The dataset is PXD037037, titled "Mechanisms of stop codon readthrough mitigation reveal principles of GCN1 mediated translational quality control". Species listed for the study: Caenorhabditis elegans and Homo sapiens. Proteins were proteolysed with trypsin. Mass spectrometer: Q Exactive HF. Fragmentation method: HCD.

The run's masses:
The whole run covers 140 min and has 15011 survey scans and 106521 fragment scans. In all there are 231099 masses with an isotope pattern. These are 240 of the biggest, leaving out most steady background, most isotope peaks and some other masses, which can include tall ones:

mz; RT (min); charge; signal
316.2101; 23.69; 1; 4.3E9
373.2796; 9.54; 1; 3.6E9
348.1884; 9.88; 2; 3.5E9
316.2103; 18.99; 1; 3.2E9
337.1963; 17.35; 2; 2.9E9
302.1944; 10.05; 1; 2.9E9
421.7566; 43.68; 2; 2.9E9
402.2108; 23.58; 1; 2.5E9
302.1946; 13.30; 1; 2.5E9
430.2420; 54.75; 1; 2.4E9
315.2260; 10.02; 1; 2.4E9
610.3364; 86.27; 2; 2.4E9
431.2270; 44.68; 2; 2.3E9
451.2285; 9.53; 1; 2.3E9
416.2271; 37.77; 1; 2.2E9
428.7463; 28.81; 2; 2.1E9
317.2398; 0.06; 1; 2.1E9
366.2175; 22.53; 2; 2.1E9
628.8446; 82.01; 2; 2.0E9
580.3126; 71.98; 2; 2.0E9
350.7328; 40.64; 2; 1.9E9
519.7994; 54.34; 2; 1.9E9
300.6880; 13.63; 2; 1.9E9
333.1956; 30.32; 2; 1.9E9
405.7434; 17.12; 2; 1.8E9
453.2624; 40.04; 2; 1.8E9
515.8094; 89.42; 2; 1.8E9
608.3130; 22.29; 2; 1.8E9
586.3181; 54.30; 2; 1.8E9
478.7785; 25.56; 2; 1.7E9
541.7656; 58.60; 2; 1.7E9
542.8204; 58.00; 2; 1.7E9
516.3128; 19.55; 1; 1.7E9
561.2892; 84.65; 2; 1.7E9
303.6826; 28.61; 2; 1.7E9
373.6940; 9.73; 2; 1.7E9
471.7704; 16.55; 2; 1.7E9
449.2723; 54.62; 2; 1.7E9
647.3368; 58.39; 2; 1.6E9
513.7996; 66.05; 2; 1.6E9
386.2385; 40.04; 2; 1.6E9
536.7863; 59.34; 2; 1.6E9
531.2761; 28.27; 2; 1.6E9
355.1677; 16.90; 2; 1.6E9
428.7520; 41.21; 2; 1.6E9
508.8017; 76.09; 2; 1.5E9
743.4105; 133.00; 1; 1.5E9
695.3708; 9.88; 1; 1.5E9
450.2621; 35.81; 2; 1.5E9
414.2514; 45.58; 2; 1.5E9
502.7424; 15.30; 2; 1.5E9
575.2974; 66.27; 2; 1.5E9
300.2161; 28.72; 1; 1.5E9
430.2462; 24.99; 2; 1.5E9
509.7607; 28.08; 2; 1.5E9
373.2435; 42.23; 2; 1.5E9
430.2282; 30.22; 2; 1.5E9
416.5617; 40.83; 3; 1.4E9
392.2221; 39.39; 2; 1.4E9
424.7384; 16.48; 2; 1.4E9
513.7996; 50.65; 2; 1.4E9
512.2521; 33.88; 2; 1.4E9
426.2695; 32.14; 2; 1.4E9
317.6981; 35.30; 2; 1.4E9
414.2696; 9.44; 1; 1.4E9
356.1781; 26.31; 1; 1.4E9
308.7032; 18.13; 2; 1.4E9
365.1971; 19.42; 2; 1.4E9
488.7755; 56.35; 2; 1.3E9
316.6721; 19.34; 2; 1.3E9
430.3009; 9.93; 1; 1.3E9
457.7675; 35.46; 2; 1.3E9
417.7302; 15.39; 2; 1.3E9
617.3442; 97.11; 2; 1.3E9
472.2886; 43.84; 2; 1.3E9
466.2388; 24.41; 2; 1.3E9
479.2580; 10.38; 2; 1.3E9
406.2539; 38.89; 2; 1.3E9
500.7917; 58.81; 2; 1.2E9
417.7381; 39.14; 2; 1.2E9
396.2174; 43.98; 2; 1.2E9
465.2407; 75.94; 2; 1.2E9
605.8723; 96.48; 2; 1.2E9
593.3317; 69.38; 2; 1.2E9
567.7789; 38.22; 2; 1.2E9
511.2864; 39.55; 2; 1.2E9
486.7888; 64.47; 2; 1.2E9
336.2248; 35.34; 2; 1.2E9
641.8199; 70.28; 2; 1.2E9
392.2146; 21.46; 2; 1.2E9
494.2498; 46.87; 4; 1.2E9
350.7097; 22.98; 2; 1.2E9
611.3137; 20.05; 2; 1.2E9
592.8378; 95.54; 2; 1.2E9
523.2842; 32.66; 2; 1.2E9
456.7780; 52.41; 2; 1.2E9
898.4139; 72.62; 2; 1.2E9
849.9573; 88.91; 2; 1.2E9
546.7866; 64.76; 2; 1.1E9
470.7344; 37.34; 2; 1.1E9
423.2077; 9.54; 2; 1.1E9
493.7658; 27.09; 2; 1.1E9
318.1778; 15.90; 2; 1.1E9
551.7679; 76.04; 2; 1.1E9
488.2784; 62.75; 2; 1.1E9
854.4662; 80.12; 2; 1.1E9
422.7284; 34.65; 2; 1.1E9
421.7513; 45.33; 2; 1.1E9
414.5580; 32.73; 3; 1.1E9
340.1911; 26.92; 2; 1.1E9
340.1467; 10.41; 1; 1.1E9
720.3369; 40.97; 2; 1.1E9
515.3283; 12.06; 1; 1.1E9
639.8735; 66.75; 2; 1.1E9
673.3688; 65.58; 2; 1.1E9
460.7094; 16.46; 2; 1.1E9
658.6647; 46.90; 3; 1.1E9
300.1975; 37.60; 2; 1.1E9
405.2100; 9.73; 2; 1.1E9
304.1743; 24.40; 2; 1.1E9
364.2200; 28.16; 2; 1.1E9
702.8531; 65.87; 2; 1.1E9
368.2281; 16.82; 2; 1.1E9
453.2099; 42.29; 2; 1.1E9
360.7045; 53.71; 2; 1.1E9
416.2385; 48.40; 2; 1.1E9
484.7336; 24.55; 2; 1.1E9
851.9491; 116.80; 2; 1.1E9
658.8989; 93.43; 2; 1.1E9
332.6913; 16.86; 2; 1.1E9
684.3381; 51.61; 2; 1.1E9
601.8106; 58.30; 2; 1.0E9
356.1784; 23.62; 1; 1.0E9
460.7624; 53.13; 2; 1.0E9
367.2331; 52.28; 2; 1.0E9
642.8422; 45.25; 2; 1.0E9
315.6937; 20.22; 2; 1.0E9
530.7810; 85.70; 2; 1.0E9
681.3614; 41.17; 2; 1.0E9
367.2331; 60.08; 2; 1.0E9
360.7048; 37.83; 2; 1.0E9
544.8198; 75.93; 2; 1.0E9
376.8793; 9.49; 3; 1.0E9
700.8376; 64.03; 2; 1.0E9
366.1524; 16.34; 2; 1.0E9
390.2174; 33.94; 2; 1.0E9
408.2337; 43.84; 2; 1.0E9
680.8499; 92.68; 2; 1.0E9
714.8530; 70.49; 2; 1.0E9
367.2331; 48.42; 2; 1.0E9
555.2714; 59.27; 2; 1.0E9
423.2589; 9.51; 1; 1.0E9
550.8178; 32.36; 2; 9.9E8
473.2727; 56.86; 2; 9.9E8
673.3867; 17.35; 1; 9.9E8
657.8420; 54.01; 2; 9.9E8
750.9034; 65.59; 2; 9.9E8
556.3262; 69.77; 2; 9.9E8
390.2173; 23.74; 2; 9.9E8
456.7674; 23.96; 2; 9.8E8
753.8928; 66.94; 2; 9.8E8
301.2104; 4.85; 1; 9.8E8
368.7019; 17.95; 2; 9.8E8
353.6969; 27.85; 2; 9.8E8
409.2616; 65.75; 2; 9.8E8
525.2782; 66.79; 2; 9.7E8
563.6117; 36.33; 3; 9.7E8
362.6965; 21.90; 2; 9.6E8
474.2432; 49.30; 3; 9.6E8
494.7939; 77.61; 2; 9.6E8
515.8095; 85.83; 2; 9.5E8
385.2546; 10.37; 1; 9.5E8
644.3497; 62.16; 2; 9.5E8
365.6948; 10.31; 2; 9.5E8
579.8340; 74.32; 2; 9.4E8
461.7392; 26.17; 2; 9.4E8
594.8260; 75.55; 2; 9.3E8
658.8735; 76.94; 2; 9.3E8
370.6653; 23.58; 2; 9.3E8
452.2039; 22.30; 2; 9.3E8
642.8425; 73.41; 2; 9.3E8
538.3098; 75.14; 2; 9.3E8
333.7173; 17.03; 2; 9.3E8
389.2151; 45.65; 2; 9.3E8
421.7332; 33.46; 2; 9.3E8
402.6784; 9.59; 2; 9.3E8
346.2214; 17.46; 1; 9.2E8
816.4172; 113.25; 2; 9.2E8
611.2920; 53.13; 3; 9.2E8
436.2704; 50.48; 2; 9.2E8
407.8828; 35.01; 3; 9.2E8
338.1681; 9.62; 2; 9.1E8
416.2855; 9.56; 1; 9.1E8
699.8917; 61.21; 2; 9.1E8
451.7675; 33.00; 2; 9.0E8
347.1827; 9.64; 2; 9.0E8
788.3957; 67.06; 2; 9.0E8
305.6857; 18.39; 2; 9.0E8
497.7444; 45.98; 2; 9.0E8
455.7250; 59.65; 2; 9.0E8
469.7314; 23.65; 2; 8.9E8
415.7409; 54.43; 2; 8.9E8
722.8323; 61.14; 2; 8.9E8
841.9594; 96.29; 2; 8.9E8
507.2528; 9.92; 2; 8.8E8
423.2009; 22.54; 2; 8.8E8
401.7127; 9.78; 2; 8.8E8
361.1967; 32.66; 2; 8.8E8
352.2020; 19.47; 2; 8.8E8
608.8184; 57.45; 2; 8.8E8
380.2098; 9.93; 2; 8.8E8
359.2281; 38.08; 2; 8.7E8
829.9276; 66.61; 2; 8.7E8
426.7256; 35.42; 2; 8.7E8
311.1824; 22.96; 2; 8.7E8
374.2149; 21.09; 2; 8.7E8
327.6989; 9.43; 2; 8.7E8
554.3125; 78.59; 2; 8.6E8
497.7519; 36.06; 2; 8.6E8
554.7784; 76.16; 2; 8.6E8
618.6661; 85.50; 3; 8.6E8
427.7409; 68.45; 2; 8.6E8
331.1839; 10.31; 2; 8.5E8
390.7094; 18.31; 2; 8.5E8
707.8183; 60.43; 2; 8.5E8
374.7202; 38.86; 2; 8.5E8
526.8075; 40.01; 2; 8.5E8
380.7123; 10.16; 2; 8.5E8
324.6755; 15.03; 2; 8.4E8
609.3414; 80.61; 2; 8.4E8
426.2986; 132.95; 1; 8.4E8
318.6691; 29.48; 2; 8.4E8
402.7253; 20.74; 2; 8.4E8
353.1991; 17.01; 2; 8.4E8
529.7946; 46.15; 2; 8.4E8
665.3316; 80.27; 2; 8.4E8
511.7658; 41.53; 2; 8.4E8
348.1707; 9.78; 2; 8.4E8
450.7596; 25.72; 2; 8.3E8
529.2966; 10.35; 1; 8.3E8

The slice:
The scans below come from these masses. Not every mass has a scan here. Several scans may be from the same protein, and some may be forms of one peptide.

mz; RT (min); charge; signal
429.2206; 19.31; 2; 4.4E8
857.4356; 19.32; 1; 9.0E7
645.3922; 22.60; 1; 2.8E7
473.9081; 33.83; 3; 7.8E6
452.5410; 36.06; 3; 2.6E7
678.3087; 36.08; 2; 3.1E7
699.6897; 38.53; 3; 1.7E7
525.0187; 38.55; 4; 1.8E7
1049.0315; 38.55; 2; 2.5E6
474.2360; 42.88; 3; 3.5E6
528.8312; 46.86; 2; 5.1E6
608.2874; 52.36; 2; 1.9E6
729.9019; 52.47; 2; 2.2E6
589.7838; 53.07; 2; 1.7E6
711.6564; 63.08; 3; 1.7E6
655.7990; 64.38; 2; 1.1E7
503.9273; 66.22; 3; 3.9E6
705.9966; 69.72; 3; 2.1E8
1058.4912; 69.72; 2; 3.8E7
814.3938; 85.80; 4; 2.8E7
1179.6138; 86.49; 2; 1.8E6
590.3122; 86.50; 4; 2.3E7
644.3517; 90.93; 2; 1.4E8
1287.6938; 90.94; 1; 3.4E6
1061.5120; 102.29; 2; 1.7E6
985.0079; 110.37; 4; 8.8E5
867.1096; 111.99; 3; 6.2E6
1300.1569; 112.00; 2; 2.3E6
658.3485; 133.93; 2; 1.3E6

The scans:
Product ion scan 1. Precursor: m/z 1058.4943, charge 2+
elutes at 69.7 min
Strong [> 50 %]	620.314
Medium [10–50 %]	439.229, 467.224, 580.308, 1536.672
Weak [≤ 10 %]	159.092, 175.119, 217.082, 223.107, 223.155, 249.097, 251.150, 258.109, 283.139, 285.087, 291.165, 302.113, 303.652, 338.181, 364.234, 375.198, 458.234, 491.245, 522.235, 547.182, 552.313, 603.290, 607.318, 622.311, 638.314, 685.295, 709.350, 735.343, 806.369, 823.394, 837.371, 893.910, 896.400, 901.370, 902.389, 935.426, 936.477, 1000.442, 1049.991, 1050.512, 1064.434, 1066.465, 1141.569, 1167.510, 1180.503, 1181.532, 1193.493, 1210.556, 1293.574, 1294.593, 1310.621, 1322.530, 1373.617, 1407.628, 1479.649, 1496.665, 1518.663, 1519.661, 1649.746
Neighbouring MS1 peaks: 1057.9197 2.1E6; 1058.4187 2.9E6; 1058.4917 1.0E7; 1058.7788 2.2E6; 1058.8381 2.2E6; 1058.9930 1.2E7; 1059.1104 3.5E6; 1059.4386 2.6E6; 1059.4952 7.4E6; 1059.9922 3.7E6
Labelled peaks:
* 175.119 = y1
* 338.181 = y2
* 620.314 = y5
* 735.343 = y6
* 935.426 = y8
* 1066.465 = y9
* 1180.503 = y10
* 1407.628 = y12
* 1536.672 = y13
* 1649.746 = y14
* 893.910 = y15 2+
* 217.082 = b2
* 467.224 = b4
* 580.308 = b5
* 709.350 = b6
* 823.394 = b7
* 936.477 = b8
* 1050.512 = b9
* 1496.665 = b13
* 603.290 = y5-NH3
* 1518.663 = y13-H2O
* 1479.649 = b13-NH3
* 439.229 = a4
* 552.313 = a5
* 223.155 = int LH-CO
* 251.150 = int LH
* 283.139 = int PGQ
* 364.234 = int LHI
* 1519.661 = y13-H2O iso1
Call: SELHIENLNMEADPGQYR
Estimated confidence: very strong
Another precursor seems to contribute: WDFDTQEEYSEYM(+15.99)NNK/2 at m/z 1057.92, with b2 302.113, y3 375.198, y4 522.235, y5 685.295, y7 901.370, y8 1064.434

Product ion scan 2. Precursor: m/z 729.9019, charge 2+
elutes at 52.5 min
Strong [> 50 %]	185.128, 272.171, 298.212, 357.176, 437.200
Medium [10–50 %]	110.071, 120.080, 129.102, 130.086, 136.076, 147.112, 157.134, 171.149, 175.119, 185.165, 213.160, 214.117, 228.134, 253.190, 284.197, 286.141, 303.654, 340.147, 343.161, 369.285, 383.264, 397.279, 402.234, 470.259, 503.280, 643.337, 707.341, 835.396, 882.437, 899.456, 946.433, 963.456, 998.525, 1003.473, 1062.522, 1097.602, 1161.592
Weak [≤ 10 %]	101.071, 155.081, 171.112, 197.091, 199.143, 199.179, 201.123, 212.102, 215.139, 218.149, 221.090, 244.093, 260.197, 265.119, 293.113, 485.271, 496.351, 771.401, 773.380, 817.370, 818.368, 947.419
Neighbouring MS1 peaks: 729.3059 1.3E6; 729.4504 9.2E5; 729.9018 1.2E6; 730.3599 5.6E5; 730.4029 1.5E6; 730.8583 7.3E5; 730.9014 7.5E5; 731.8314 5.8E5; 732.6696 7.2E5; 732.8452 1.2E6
Labelled peaks:
* 147.112 = y1
* 218.149 = y2
* 402.234 = y4
* 503.280 = y5
* 707.341 = y7
* 835.396 = y8
* 963.456 = y9
* 1062.522 = y10
* 1161.592 = y11
* 185.128 = b2
* 298.212 = b3
* 397.279 = b4
* 496.351 = b5
* 129.102 = y1-H2O
* 130.086 = y1-NH3
* 201.123 = y2-NH3
* 485.271 = y5-H2O
* 643.337 = y7-CH4SO
* 771.401 = y8-CH4SO
* 818.368 = y8-NH3
* 899.456 = y9-CH4SO
* 946.433 = y9-NH3
* 998.525 = y10-CH4SO
* 157.134 = a2
* 369.285 = a4
* 286.141 = int TPS
* 357.176 = int TPSA
* 101.071 = immonium Q
Call: ALIVVQQGM(+15.99)TPSAK
Estimated confidence: very strong

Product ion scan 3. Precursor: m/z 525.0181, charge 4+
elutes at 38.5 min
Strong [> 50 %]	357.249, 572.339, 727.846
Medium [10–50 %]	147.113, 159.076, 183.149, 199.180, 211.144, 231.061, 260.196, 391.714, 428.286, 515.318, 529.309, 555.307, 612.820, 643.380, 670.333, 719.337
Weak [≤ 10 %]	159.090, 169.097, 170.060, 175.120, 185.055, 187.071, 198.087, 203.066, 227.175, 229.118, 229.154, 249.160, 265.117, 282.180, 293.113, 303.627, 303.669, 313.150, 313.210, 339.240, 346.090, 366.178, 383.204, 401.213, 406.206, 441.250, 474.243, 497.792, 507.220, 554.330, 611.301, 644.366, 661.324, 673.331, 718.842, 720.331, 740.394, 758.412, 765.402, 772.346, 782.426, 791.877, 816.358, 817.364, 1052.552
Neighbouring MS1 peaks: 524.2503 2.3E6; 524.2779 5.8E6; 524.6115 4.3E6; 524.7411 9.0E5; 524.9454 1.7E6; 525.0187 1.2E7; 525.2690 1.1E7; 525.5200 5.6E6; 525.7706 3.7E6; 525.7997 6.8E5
Labelled peaks:
* 147.113 = y1
* 260.196 = y2
* 357.249 = y3
* 428.286 = y4
* 515.318 = y5
* 572.339 = y6
* 643.380 = y7
* 313.210 = b2
* 782.426 = b6
* 391.714 = b6 2+
* 441.250 = b7 2+
* 497.792 = b8 2+
* 555.307 = b9 2+
* 612.820 = b10 2+
* 670.333 = b11 2+
* 727.846 = b12 2+
* 791.877 = b14 2+
* 339.240 = y3-H2O
* 249.160 = y5-H2O 2+
* 554.330 = y6-H2O
* 740.394 = y8-H2O
* 765.402 = b6-NH3
* 383.204 = b6-NH3 2+
* 661.324 = b11-H2O 2+
* 718.842 = b12-H2O 2+
* 719.337 = b12-NH3 2+
* 159.076 = int SA
* 169.097 = int AP
* 183.149 = int PL-CO
* 187.071 = int DA
* 203.066 = int DD-CO
* 211.144 = int PL
* 229.118 = int LD
* 231.061 = int DD
* 282.180 = int APL
* 313.150 = int GSAP
* 346.090 = int DDD
Call: RRKPEDVLDDDDAGSAPLK
Estimated confidence: very strong

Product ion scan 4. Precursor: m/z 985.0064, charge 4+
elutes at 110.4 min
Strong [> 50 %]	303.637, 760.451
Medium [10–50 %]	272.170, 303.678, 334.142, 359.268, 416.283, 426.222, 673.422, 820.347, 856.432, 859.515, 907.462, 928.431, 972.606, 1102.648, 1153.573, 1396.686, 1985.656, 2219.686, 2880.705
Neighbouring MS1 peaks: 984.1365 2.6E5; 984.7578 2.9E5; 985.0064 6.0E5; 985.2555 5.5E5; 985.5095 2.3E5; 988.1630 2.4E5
Labelled peaks:
* 359.268 = y3
* 416.283 = y4
* 673.422 = y7
* 760.451 = y8
* 859.515 = y9
* 972.606 = y10
* 928.431 = b8
Call: ANSHFIEEQQAQQQLIVEQQDEQLELVSGSIGVLK selected as M+1
Estimated confidence: weak

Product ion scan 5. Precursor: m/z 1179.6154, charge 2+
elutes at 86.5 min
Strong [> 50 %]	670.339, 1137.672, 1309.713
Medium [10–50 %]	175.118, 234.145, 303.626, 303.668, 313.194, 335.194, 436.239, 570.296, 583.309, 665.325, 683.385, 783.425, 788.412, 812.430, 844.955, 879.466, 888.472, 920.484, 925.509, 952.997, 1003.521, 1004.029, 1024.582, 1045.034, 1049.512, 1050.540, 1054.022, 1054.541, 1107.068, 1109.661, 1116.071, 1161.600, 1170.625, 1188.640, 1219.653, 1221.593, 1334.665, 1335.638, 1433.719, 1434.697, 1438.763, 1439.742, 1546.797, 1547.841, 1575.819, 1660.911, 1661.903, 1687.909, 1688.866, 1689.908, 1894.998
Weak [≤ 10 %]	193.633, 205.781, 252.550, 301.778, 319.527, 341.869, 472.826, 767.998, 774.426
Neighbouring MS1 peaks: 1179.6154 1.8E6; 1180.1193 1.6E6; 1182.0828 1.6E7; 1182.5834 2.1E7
Labelled peaks:
* 234.145 = y2
* 335.194 = y3
* 436.239 = y4
* 583.309 = y5
* 670.339 = y6
* 783.425 = y7
* 920.484 = y8
* 1049.512 = y9
* 1221.593 = y11
* 1334.665 = y12
* 1433.719 = y13
* 1546.797 = y14
* 313.194 = b3
* 570.296 = b5
* 683.385 = b6
* 812.430 = b7
* 925.509 = b8
* 1024.582 = b9
* 1137.672 = b10
* 1309.713 = b12
* 1438.763 = b13
* 1575.819 = b14
* 788.412 = b14 2+
* 1688.866 = b15
* 844.955 = b15 2+
* 888.472 = b16 2+
* 879.466 = b16-H2O 2+
* 952.997 = b17-H2O 2+
* 1003.521 = b18-H2O 2+
* 1004.029 = b18-NH3 2+
* 1054.541 = b19-NH3 2+
* 1660.911 = a15
* 1170.625 = precursor-H2O 2+
* 1661.903 = a15 iso1
Call: VGRQELEIVIGDEHISFTTSK
Estimated confidence: very strong

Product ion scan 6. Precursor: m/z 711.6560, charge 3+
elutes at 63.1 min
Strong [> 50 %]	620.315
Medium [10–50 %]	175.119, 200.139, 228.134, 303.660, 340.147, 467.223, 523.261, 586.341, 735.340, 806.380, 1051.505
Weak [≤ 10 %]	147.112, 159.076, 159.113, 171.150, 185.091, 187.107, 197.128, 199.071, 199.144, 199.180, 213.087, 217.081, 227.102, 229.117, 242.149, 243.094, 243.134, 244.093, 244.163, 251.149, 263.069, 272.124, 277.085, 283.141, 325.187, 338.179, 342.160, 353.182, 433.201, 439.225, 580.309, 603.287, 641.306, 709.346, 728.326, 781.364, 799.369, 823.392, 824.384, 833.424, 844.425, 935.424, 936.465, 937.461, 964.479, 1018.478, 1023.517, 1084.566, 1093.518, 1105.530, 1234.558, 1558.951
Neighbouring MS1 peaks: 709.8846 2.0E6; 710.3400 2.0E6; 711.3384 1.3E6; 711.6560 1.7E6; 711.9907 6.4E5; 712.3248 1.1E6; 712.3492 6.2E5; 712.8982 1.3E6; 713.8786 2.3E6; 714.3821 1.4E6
Compared with scan 1, this peptide measures about 16.97 Da heavier. Recurring here: that scan's b4, b5, b6, y1, y2, y5, y6 and y8.
Labelled peaks:
* 175.119 = y1
* 338.179 = y2
* 523.261 = y4
* 620.315 = y5
* 735.340 = y6
* 806.380 = y7
* 935.424 = y8
* 217.081 = b2
* 467.223 = b4
* 580.309 = b5
* 709.346 = b6
* 824.384 = b7
* 937.461 = b8
* 1051.505 = b9
* 603.287 = y5-NH3
* 199.071 = b2-H2O
* 185.091 = int DP-CO
* 200.139 = int LN-CO
* 213.087 = int DP
* 228.134 = int LN
* 229.117 = int N(+0.98)L
* 243.134 = int EL
* 251.149 = int LH
* 277.085 = int M(+15.99)E
* 283.141 = int PGQ
Call: SELHIEN(+0.98)LNM(+15.99)EADPGQYR
Estimated confidence: moderate
Also possible: SELHIENLN(+0.98)M(+15.99)EADPGQYR [very weak]

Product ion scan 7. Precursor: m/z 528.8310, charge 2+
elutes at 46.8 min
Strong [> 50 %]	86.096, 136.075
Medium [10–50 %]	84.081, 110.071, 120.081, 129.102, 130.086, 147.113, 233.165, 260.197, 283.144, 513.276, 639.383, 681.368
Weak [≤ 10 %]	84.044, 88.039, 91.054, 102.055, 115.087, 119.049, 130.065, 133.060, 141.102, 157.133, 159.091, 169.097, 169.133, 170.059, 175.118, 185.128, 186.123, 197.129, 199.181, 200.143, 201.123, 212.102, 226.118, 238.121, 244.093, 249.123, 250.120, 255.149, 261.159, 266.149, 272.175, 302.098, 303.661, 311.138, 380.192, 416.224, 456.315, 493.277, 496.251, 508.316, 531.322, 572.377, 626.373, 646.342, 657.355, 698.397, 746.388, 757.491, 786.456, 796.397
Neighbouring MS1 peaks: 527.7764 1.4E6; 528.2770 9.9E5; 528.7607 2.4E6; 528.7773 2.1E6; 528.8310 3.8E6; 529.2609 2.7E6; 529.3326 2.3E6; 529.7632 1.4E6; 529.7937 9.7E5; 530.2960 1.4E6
Labelled peaks:
* 147.113 = y1
* 260.197 = y2
* 572.377 = y6
* 757.491 = y7
* 698.397 = b6
* 129.102 = y1-H2O
* 130.086 = y1-NH3
* 681.368 = b6-NH3
* 272.175 = a2
* 84.081 = immonium K-NH3
* 86.096 = immonium L/I
* 159.091 = immonium W
Call: WLK(+57.02)GGVVLK
Estimated confidence: moderate

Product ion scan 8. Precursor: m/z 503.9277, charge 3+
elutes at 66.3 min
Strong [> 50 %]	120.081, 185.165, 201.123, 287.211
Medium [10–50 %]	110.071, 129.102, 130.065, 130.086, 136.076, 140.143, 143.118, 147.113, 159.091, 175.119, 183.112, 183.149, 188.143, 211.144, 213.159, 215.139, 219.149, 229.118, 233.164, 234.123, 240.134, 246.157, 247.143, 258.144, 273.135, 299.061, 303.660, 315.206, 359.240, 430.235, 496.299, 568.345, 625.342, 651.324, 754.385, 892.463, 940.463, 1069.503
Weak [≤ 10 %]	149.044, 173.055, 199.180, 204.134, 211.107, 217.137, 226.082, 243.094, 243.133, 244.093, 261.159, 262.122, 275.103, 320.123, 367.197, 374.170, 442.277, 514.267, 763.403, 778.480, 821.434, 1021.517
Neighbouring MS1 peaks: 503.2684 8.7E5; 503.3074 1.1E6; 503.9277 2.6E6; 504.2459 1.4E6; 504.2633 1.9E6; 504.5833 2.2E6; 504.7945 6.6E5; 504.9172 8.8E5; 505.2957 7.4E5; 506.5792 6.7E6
Labelled peaks:
* 175.119 = y1
* 246.157 = y2
* 359.240 = y3
* 496.299 = y4
* 625.342 = y5
* 754.385 = y6
* 940.463 = y7
* 1069.503 = y8
* 213.159 = b2
* 185.165 = a2
* 110.071 = immonium H
* 159.091 = immonium W
Call: LVEVEWEEHLAR
Estimated confidence: very strong
Another precursor seems to contribute: VENFEAAVHFYGK/3 at m/z 504.25, with y1 147.113, y2 204.134, b2 229.118, y3 367.197, y4 514.267, y5 651.324, y7 821.434, y8 892.463

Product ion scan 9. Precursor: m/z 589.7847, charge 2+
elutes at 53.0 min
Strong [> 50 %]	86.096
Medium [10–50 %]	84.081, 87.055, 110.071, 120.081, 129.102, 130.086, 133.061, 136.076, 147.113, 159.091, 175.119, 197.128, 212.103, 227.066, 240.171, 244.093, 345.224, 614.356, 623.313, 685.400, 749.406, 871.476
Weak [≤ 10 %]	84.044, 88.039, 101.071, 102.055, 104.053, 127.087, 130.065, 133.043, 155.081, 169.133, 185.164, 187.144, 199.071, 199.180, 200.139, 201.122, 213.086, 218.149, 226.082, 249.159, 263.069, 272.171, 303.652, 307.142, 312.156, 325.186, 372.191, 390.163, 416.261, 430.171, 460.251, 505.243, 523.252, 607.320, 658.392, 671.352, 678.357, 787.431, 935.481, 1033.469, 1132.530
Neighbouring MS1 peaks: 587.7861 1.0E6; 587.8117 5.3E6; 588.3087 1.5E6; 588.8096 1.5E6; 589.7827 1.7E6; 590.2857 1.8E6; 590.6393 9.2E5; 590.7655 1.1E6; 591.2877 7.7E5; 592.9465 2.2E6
Labelled peaks:
* 175.119 = y1
* 607.320 = y5
* 678.357 = y6
* 935.481 = y8
* 244.093 = b2
* 430.171 = b3
* 614.356 = y6-CH4SO
* 685.400 = y7-CH4SO
* 871.476 = y8-CH4SO
* 226.082 = b2-H2O
* 227.066 = b2-NH3
* 88.039 = a1
* 84.044 = immonium Q-NH3
* 86.096 = immonium L/I
* 101.071 = immonium Q
* 104.053 = immonium M
* 159.091 = immonium W
Call: DQWAAAM(+15.99)TLR
Estimated confidence: very strong

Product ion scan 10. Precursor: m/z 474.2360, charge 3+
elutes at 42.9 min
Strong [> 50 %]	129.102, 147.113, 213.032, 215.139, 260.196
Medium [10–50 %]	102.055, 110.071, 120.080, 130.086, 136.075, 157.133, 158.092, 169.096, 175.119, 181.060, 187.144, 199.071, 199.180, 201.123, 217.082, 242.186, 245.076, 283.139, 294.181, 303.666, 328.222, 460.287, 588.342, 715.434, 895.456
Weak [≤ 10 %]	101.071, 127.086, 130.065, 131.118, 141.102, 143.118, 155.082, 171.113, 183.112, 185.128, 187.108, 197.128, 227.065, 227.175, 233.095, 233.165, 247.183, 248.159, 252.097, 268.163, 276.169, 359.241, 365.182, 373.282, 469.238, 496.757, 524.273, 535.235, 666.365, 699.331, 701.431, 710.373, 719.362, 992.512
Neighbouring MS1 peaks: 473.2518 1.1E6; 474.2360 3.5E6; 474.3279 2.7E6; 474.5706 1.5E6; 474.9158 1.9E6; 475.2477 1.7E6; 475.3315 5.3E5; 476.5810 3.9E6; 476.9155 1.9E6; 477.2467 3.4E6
Labelled peaks:
* 147.113 = y1
* 294.181 = y2
* 524.273 = y4
* 710.373 = y5
* 895.456 = y7
* 992.512 = y8
* 496.757 = y8 2+
* 245.076 = b2
* 129.102 = y1-H2O
* 130.086 = y1-NH3
* 276.169 = y2-H2O
* 227.065 = b2-H2O
* 102.055 = a1
* 217.082 = a2
* 283.139 = int PGQ
* 469.238 = int PGQK(+58.01)
* 699.331 = int PGQK(+58.01)TE
* 101.071 = immonium Q
* 120.080 = immonium F
Call: EDALPGQK(+58.01)TEFK
Estimated confidence: moderate

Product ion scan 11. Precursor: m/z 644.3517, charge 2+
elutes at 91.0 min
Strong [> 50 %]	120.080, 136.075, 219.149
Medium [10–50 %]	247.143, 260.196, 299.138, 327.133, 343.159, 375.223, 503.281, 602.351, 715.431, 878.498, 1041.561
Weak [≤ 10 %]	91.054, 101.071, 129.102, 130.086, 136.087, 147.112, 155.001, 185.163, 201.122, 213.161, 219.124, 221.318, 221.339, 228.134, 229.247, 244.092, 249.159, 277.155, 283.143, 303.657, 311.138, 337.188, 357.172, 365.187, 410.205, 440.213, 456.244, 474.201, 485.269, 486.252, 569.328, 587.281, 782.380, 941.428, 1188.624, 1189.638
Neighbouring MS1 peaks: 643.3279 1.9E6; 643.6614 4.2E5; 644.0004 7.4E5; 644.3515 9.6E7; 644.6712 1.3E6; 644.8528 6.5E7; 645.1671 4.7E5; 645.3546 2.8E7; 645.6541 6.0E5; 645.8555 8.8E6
Labelled peaks:
* 147.112 = y1
* 260.196 = y2
* 375.223 = y3
* 503.281 = y4
* 602.351 = y5
* 715.431 = y6
* 878.498 = y7
* 1041.561 = y8
* 1188.624 = y9
* 247.143 = b2
* 410.205 = b3
* 129.102 = y1-H2O
* 130.086 = y1-NH3
* 485.269 = y4-H2O
* 486.252 = y4-NH3
* 219.149 = a2
* 185.163 = int LV-CO
* 213.161 = int LV
* 228.134 = int VQ
* 244.092 = int QD
* 249.159 = int YL-CO
* 277.155 = int YL
* 283.143 = int FY-CO
* 299.138 = int YY-CO
* 311.138 = int FY
* 327.133 = int YY
* 343.159 = int VQD
* 456.244 = int LVQD
* 474.201 = int FYY
* 587.281 = int FYYL
* 101.071 = immonium Q
* 120.080 = immonium F
* 136.075 = immonium Y
* 1189.638 = y9 iso1
Call: VFYYLVQDLK
Estimated confidence: very strong

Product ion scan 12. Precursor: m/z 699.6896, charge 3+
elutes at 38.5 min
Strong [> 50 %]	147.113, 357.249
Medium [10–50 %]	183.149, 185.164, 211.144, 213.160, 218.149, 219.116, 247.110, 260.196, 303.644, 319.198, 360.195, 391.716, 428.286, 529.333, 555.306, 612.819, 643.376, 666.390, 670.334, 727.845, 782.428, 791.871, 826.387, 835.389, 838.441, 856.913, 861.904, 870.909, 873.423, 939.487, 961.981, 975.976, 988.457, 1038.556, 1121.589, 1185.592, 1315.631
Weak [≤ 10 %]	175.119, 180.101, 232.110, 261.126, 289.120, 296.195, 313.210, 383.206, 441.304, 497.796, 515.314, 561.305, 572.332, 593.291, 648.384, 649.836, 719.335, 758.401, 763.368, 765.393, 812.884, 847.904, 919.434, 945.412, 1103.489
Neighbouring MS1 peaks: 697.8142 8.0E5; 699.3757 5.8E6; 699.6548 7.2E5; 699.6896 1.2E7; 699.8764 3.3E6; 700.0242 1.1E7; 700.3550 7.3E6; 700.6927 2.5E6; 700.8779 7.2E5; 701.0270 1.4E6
Same neutral mass as scan 3, at another charge and at about the same time. The peaks in common include that scan's b14 2+, y1, y2, y3, y4, y5, y6 and y7.
Labelled peaks:
* 147.113 = y1
* 260.196 = y2
* 357.249 = y3
* 428.286 = y4
* 515.314 = y5
* 572.332 = y6
* 643.376 = y7
* 758.401 = y8
* 873.423 = y9
* 988.457 = y10
* 1103.489 = y11
* 1315.631 = y13
* 313.210 = b2
* 441.304 = b3
* 782.428 = b6
* 391.716 = b6 2+
* 497.796 = b8 2+
* 555.306 = b9 2+
* 612.819 = b10 2+
* 670.334 = b11 2+
* 727.845 = b12 2+
* 763.368 = b13 2+
* 791.871 = b14 2+
* 835.389 = b15 2+
* 870.909 = b16 2+
* 919.434 = b17 2+
* 975.976 = b18 2+
* 961.981 = y18-H2O 2+
* 765.393 = b6-NH3
* 383.206 = b6-NH3 2+
* 719.335 = b12-NH3 2+
* 826.387 = b15-H2O 2+
* 861.904 = b16-H2O 2+
* 183.149 = int PL-CO
* 211.144 = int PL
Call: RRKPEDVLDDDDAGSAPLK
Estimated confidence: very strong
Another precursor seems to contribute: VIM(+15.99)VTGDHPITAK/2 at m/z 699.38, with b2 213.160, y2 218.149, y3 319.198, b3 360.195, y5 529.333, y6 666.390, y8 838.441, y9 939.487, y10 1038.556, y11 1185.592

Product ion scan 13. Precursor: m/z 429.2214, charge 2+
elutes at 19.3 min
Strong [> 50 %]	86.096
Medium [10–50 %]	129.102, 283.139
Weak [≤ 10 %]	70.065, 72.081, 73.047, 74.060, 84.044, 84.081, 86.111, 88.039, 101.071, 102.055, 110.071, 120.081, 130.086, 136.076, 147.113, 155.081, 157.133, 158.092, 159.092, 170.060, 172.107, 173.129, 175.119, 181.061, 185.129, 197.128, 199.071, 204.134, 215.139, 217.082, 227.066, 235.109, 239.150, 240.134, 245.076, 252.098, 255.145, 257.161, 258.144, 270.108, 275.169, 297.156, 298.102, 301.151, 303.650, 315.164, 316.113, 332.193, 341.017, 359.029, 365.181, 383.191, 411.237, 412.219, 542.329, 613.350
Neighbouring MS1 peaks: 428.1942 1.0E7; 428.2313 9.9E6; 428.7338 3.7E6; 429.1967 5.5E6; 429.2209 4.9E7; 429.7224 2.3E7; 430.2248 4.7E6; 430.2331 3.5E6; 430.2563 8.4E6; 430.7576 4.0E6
Labelled peaks:
* 147.113 = y1
* 275.169 = y2
* 332.193 = y3
* 542.329 = y5
* 245.076 = b2
* 316.113 = b3
* 129.102 = y1-H2O
* 130.086 = y1-NH3
* 257.161 = y2-H2O
* 258.144 = y2-NH3
* 315.164 = y3-NH3
* 411.237 = y4-H2O
* 412.219 = y4-NH3
* 227.066 = b2-H2O
* 298.102 = b3-H2O
* 102.055 = a1
* 217.082 = a2
* 155.081 = int PG
* 157.133 = int AL-CO
* 185.129 = int AL
* 283.139 = int PGQ
* 70.065 = immonium P
* 84.044 = immonium E-H2O
* 84.081 = immonium K-NH3
* 86.096 = immonium L/I
* 88.039 = immonium D
* 101.071 = immonium Q
Call: EDALPGQK
Estimated confidence: strong

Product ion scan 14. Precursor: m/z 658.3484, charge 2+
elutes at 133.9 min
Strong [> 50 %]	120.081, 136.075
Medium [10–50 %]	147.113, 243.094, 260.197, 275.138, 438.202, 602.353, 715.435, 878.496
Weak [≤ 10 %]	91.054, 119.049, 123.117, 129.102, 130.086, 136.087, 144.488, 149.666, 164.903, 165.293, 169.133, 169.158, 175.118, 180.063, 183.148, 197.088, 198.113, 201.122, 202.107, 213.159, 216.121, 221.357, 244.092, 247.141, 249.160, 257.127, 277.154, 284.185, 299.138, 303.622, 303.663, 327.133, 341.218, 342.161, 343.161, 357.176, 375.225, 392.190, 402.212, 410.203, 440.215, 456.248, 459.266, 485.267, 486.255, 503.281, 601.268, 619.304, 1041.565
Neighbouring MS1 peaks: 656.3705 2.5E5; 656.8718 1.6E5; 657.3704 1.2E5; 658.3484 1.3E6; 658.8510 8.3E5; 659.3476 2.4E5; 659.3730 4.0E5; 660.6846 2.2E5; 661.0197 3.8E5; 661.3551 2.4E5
Compared with scan 11, the neutral mass is about 27.99 Da heavier. The peaks in common include scan 11's y1, y2, y3, y4, y5, y6, y7 and y8. Moved by the same mass: scan 11's b2 to 275.138, b3 to 438.202.
Labelled peaks:
* 147.113 = y1
* 260.197 = y2
* 375.225 = y3
* 503.281 = y4
* 602.353 = y5
* 715.435 = y6
* 878.496 = y7
* 1041.565 = y8
* 275.138 = b2
* 438.202 = b3
* 601.268 = b4
* 129.102 = y1-H2O
* 130.086 = y1-NH3
* 485.267 = y4-H2O
* 486.255 = y4-NH3
* 257.127 = b2-H2O
* 247.141 = a2
* 410.203 = a3
* 213.159 = int LV
* 244.092 = int QD
* 249.160 = int YL-CO
* 277.154 = int YL
* 299.138 = int YY-CO
* 327.133 = int YY
* 341.218 = int LVQ
* 343.161 = int VQD
* 357.176 = int QDL
* 440.215 = int YYL
* 456.248 = int LVQD
* 120.081 = immonium F
* 136.075 = immonium Y
Call: (+27.99)-VFYYLVQDLK
Estimated confidence: strong

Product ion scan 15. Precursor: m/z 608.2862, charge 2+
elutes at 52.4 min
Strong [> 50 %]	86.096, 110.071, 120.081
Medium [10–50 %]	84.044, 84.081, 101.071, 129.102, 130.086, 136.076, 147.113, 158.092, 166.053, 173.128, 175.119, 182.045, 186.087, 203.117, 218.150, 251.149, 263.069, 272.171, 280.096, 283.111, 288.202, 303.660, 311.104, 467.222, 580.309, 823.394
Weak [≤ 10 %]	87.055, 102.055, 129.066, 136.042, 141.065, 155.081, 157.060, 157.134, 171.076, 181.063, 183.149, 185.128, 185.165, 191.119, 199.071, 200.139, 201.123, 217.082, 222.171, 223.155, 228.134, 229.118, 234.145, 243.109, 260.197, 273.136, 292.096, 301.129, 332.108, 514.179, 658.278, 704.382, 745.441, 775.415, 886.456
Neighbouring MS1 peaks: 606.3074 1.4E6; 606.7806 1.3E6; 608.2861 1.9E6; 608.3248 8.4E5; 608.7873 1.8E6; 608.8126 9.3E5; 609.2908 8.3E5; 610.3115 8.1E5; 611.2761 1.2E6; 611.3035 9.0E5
Against scan 1, this peptide measures about 900.42 Da lighter. Recurring here: scan 1's b2, b4, b5 and b7. Moved by the same mass: scan 1's y9 to 166.053 (y1 here), y10 to 280.096 (y2 here).
Labelled peaks:
* 166.053 = y1
* 280.096 = y2
* 217.082 = b2
* 467.222 = b4
* 580.309 = b5
* 823.394 = b7
* 263.069 = y2-NH3
* 199.071 = b2-H2O
* 84.044 = immonium E-H2O
* 86.096 = immonium L/I
* 87.055 = immonium N
* 102.055 = immonium E
* 110.071 = immonium H
Call: SELHIENLNM(+15.99)
Estimated confidence: strong

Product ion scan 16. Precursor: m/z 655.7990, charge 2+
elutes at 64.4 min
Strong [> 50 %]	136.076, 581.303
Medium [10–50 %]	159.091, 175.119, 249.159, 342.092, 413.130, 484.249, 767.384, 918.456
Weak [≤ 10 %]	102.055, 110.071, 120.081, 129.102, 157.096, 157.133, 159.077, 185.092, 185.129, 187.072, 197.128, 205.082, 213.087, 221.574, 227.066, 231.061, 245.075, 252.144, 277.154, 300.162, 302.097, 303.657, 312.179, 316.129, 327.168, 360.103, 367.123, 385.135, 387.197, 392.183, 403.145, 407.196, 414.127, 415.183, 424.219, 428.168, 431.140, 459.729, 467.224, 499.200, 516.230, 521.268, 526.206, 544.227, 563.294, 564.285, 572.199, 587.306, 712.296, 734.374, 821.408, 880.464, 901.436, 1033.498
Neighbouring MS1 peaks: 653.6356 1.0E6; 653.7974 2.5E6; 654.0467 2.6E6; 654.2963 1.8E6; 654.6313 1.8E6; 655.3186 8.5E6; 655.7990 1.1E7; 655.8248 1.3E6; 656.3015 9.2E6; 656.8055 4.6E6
Labelled peaks:
* 175.119 = y1
* 387.197 = y3
* 484.249 = y4
* 581.303 = y5
* 767.384 = y6
* 880.464 = y7
* 245.075 = b2
* 360.103 = b3
* 431.140 = b4
* 544.227 = b5
* 467.224 = y4-NH3
* 563.294 = y5-H2O
* 564.285 = y5-NH3
* 227.066 = b2-H2O
* 342.092 = b3-H2O
* 413.130 = b4-H2O
* 526.206 = b5-H2O
* 712.296 = b6-H2O
* 102.055 = a1
* 403.145 = a4
* 516.230 = a5
* 157.133 = int AL-CO
* 159.077 = int DA-CO
* 185.092 = int PD-CO
* 185.129 = int AL
* 187.072 = int DA
* 213.087 = int PD
* 231.061 = int DD
* 302.097 = int DDA
* 415.183 = int DDAL
* 159.091 = immonium W
Call: EDDALWPPPDR
Estimated confidence: strong
Another precursor seems to contribute: YLDPSFFQHR/2 at m/z 655.32, with b2 277.154, y2 312.179, b3 392.183, y4 587.306, y5 734.374, y6 821.408, y7 918.456

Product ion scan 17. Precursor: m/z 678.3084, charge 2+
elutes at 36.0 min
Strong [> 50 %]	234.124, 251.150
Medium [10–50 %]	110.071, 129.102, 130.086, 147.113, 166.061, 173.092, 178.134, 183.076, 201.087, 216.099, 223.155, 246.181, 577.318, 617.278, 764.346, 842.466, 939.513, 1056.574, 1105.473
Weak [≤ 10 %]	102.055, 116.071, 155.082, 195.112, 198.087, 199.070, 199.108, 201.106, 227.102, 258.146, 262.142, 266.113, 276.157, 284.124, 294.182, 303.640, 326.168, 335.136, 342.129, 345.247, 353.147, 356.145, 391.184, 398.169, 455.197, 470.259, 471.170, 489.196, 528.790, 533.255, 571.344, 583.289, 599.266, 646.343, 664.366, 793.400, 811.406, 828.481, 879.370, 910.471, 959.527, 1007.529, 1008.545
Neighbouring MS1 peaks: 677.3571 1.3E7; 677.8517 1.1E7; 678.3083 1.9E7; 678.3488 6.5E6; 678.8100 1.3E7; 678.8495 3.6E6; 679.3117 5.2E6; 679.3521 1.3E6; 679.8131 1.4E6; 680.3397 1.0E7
Labelled peaks:
* 147.113 = y1
* 262.142 = y2
* 391.184 = y3
* 617.278 = y5
* 764.346 = y6
* 879.370 = y7
* 1105.473 = y9
* 251.150 = b2
* 129.102 = y1-H2O
* 130.086 = y1-NH3
* 599.266 = y5-H2O
* 223.155 = a2
* 342.129 = int PED
* 356.145 = int PEE
* 471.170 = int PEED
* 489.196 = int PEDF
* 102.055 = immonium E
* 110.071 = immonium H
Call: LHPEDFPEEDK
Estimated confidence: very strong
Another precursor seems to contribute: EAPPMEKPEVVK/2 at m/z 677.36, with b2 201.087, y2 246.181, y5 571.344, y7 828.481, y8 959.527, y9 1056.574

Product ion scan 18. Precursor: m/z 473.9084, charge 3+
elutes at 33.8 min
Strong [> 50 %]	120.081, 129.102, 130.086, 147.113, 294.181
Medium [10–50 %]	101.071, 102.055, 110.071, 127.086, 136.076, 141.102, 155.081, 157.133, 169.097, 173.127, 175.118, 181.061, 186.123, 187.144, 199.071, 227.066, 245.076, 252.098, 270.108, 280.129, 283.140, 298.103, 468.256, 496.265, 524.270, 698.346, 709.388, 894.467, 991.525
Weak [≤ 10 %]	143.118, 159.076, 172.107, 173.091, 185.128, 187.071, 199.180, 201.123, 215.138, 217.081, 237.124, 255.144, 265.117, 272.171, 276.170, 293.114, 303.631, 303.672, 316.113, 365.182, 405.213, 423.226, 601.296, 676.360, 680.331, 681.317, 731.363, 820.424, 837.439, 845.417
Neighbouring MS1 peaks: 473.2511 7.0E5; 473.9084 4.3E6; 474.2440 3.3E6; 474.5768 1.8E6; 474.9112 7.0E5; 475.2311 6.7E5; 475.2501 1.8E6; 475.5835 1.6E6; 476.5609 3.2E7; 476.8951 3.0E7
Compared with scan 13, the neutral mass is about 562.28 Da heavier. The peaks in common include that scan's b2, b3 and y1. Shifted by that mass: that scan's y2 to 837.439 (y6 here), y3 to 894.467 (y7 here).
Labelled peaks:
* 147.113 = y1
* 294.181 = y2
* 423.226 = y3
* 524.270 = y4
* 709.388 = y5
* 837.439 = y6
* 894.467 = y7
* 991.525 = y8
* 496.265 = y8 2+
* 245.076 = b2
* 316.113 = b3
* 129.102 = y1-H2O
* 130.086 = y1-NH3
* 276.170 = y2-H2O
* 405.213 = y3-H2O
* 820.424 = y6-NH3
* 227.066 = b2-H2O
* 298.103 = b3-H2O
* 102.055 = a1
* 217.081 = a2
* 127.086 = int PG-CO
* 155.081 = int PG
* 157.133 = int AL-CO
* 159.076 = int DA-CO
* 185.128 = int AL
* 187.071 = int DA
* 283.140 = int PGQ
* 468.256 = int PGQK(+57.02)
* 698.346 = int PGQK(+57.02)TE
* 101.071 = immonium Q
* 120.081 = immonium F
Call: EDALPGQK(+57.02)TEFK
Estimated confidence: strong

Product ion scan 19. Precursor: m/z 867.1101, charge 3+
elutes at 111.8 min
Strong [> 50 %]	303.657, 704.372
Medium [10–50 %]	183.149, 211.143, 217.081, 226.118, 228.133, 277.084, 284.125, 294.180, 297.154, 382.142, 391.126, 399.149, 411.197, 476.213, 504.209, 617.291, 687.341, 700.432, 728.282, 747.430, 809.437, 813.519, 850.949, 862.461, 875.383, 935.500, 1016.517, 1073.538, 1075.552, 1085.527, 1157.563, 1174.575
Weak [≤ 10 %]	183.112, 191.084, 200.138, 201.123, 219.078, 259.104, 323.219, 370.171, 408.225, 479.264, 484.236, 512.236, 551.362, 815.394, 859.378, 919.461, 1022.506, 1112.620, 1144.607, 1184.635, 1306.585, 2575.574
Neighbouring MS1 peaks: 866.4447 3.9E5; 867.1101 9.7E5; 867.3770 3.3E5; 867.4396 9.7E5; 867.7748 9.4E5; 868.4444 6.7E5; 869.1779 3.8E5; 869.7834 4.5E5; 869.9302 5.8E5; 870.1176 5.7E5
Labelled peaks:
* 294.180 = y2
* 408.225 = y3
* 479.264 = y4
* 704.372 = y6
* 919.461 = y8
* 1016.517 = y9
* 1073.538 = y10
* 1174.575 = y11
* 277.084 = b2
* 391.126 = b3
* 504.209 = b4
* 617.291 = b5
* 875.383 = b8
* 1085.527 = b10
* 687.341 = y6-NH3
* 815.394 = y7-NH3
* 1157.563 = y11-NH3
* 476.213 = a4
* 183.112 = int LS-H2O
* 183.149 = int PL-CO
* 200.138 = int NI-CO
* 201.123 = int LS
* 211.143 = int PL
* 226.118 = int QP
* 228.133 = int NI
* 259.104 = int SGN
* 297.154 = int PQA
* 370.171 = int GPSQ
* 411.197 = int PQAN
Call: M(+15.99)ENILSGNPLLNLTGPSQPQANFK
Estimated confidence: very strong

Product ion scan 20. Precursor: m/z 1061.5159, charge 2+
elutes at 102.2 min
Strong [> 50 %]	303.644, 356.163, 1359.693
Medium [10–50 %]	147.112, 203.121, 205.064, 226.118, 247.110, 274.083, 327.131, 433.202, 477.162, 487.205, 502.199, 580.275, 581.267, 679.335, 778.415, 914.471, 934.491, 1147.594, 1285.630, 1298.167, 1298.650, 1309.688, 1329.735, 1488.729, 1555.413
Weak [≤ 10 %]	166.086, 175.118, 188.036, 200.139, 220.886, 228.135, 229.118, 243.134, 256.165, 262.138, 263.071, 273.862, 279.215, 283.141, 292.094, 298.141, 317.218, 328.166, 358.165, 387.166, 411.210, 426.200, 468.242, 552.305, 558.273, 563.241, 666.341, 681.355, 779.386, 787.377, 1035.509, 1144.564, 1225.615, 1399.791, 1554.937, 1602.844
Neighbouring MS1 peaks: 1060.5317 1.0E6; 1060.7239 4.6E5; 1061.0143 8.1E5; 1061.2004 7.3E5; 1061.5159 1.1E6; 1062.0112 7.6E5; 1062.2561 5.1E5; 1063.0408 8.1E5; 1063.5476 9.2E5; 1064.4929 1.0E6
Labelled peaks: no assignments
Call: unidentified

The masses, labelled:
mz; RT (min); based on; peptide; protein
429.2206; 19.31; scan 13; EDALPGQK; BSG
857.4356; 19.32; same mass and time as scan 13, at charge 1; EDALPGQK; BSG
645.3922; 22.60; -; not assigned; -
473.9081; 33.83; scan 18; EDALPGQK(+57.02)TEFK; BSG
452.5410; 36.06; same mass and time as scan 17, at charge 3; LHPEDFPEEDK; NDUFC2
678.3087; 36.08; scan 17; LHPEDFPEEDK; NDUFC2
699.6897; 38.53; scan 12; RRKPEDVLDDDDAGSAPLK; BSG
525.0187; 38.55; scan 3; RRKPEDVLDDDDAGSAPLK; BSG
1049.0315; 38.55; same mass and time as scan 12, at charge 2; RRKPEDVLDDDDAGSAPLK; BSG
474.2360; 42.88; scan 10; EDALPGQK(+58.01)TEFK (uncertain); BSG, if the peptide is right
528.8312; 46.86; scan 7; WLK(+57.02)GGVVLK (uncertain); BSG, if the peptide is right
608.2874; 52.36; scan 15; SELHIENLNM(+15.99); BSG
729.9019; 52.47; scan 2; ALIVVQQGM(+15.99)TPSAK; POLR2E
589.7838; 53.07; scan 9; DQWAAAM(+15.99)TLR; UBE2K
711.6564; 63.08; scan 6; SELHIEN(+0.98)LNM(+15.99)EADPGQYR (site uncertain); BSG
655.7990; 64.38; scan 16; EDDALWPPPDR; MAGOHB (or a close relative)
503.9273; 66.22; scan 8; LVEVEWEEHLAR; ISG20L2
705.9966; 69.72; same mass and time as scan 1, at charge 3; SELHIENLNMEADPGQYR; BSG
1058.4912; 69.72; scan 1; SELHIENLNMEADPGQYR; BSG
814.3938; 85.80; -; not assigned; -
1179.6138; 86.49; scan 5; VGRQELEIVIGDEHISFTTSK; MAGOHB (or a close relative)
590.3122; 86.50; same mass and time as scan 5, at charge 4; VGRQELEIVIGDEHISFTTSK; MAGOHB (or a close relative)
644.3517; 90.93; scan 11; VFYYLVQDLK; MAGOHB (or a close relative)
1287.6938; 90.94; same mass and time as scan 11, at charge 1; VFYYLVQDLK; MAGOHB (or a close relative)
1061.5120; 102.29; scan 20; not assigned; -
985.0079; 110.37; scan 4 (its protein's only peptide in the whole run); ANSHFIEEQQAQQQLIVEQQDEQLELVSGSIGVLK selected as M+1 (uncertain); STX6, if the peptide is right (rests on one peptide)
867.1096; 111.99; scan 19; M(+15.99)ENILSGNPLLNLTGPSQPQANFK; CWC15
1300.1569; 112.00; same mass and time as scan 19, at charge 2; M(+15.99)ENILSGNPLLNLTGPSQPQANFK; CWC15
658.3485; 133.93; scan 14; (+27.99)-VFYYLVQDLK; MAGOHB (or a close relative)

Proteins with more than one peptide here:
- Scans 1, 3, 6, 12, 13, 15 and 18: 5 peptides of Basigin (BSG, P35613, Homo sapiens). These scans cover residues 180-191, 283-300 and 348-366 of its 385 residues. Scans 7 and 10 may belong here too.
- Scans 5, 11, 14 and 16: 3 peptides of Protein mago nashi homolog 2 (MAGOHB, Q96A72, Homo sapiens). These scans cover residues 74-105 and 123-132 of its 148 residues. Each could also come from a close relative.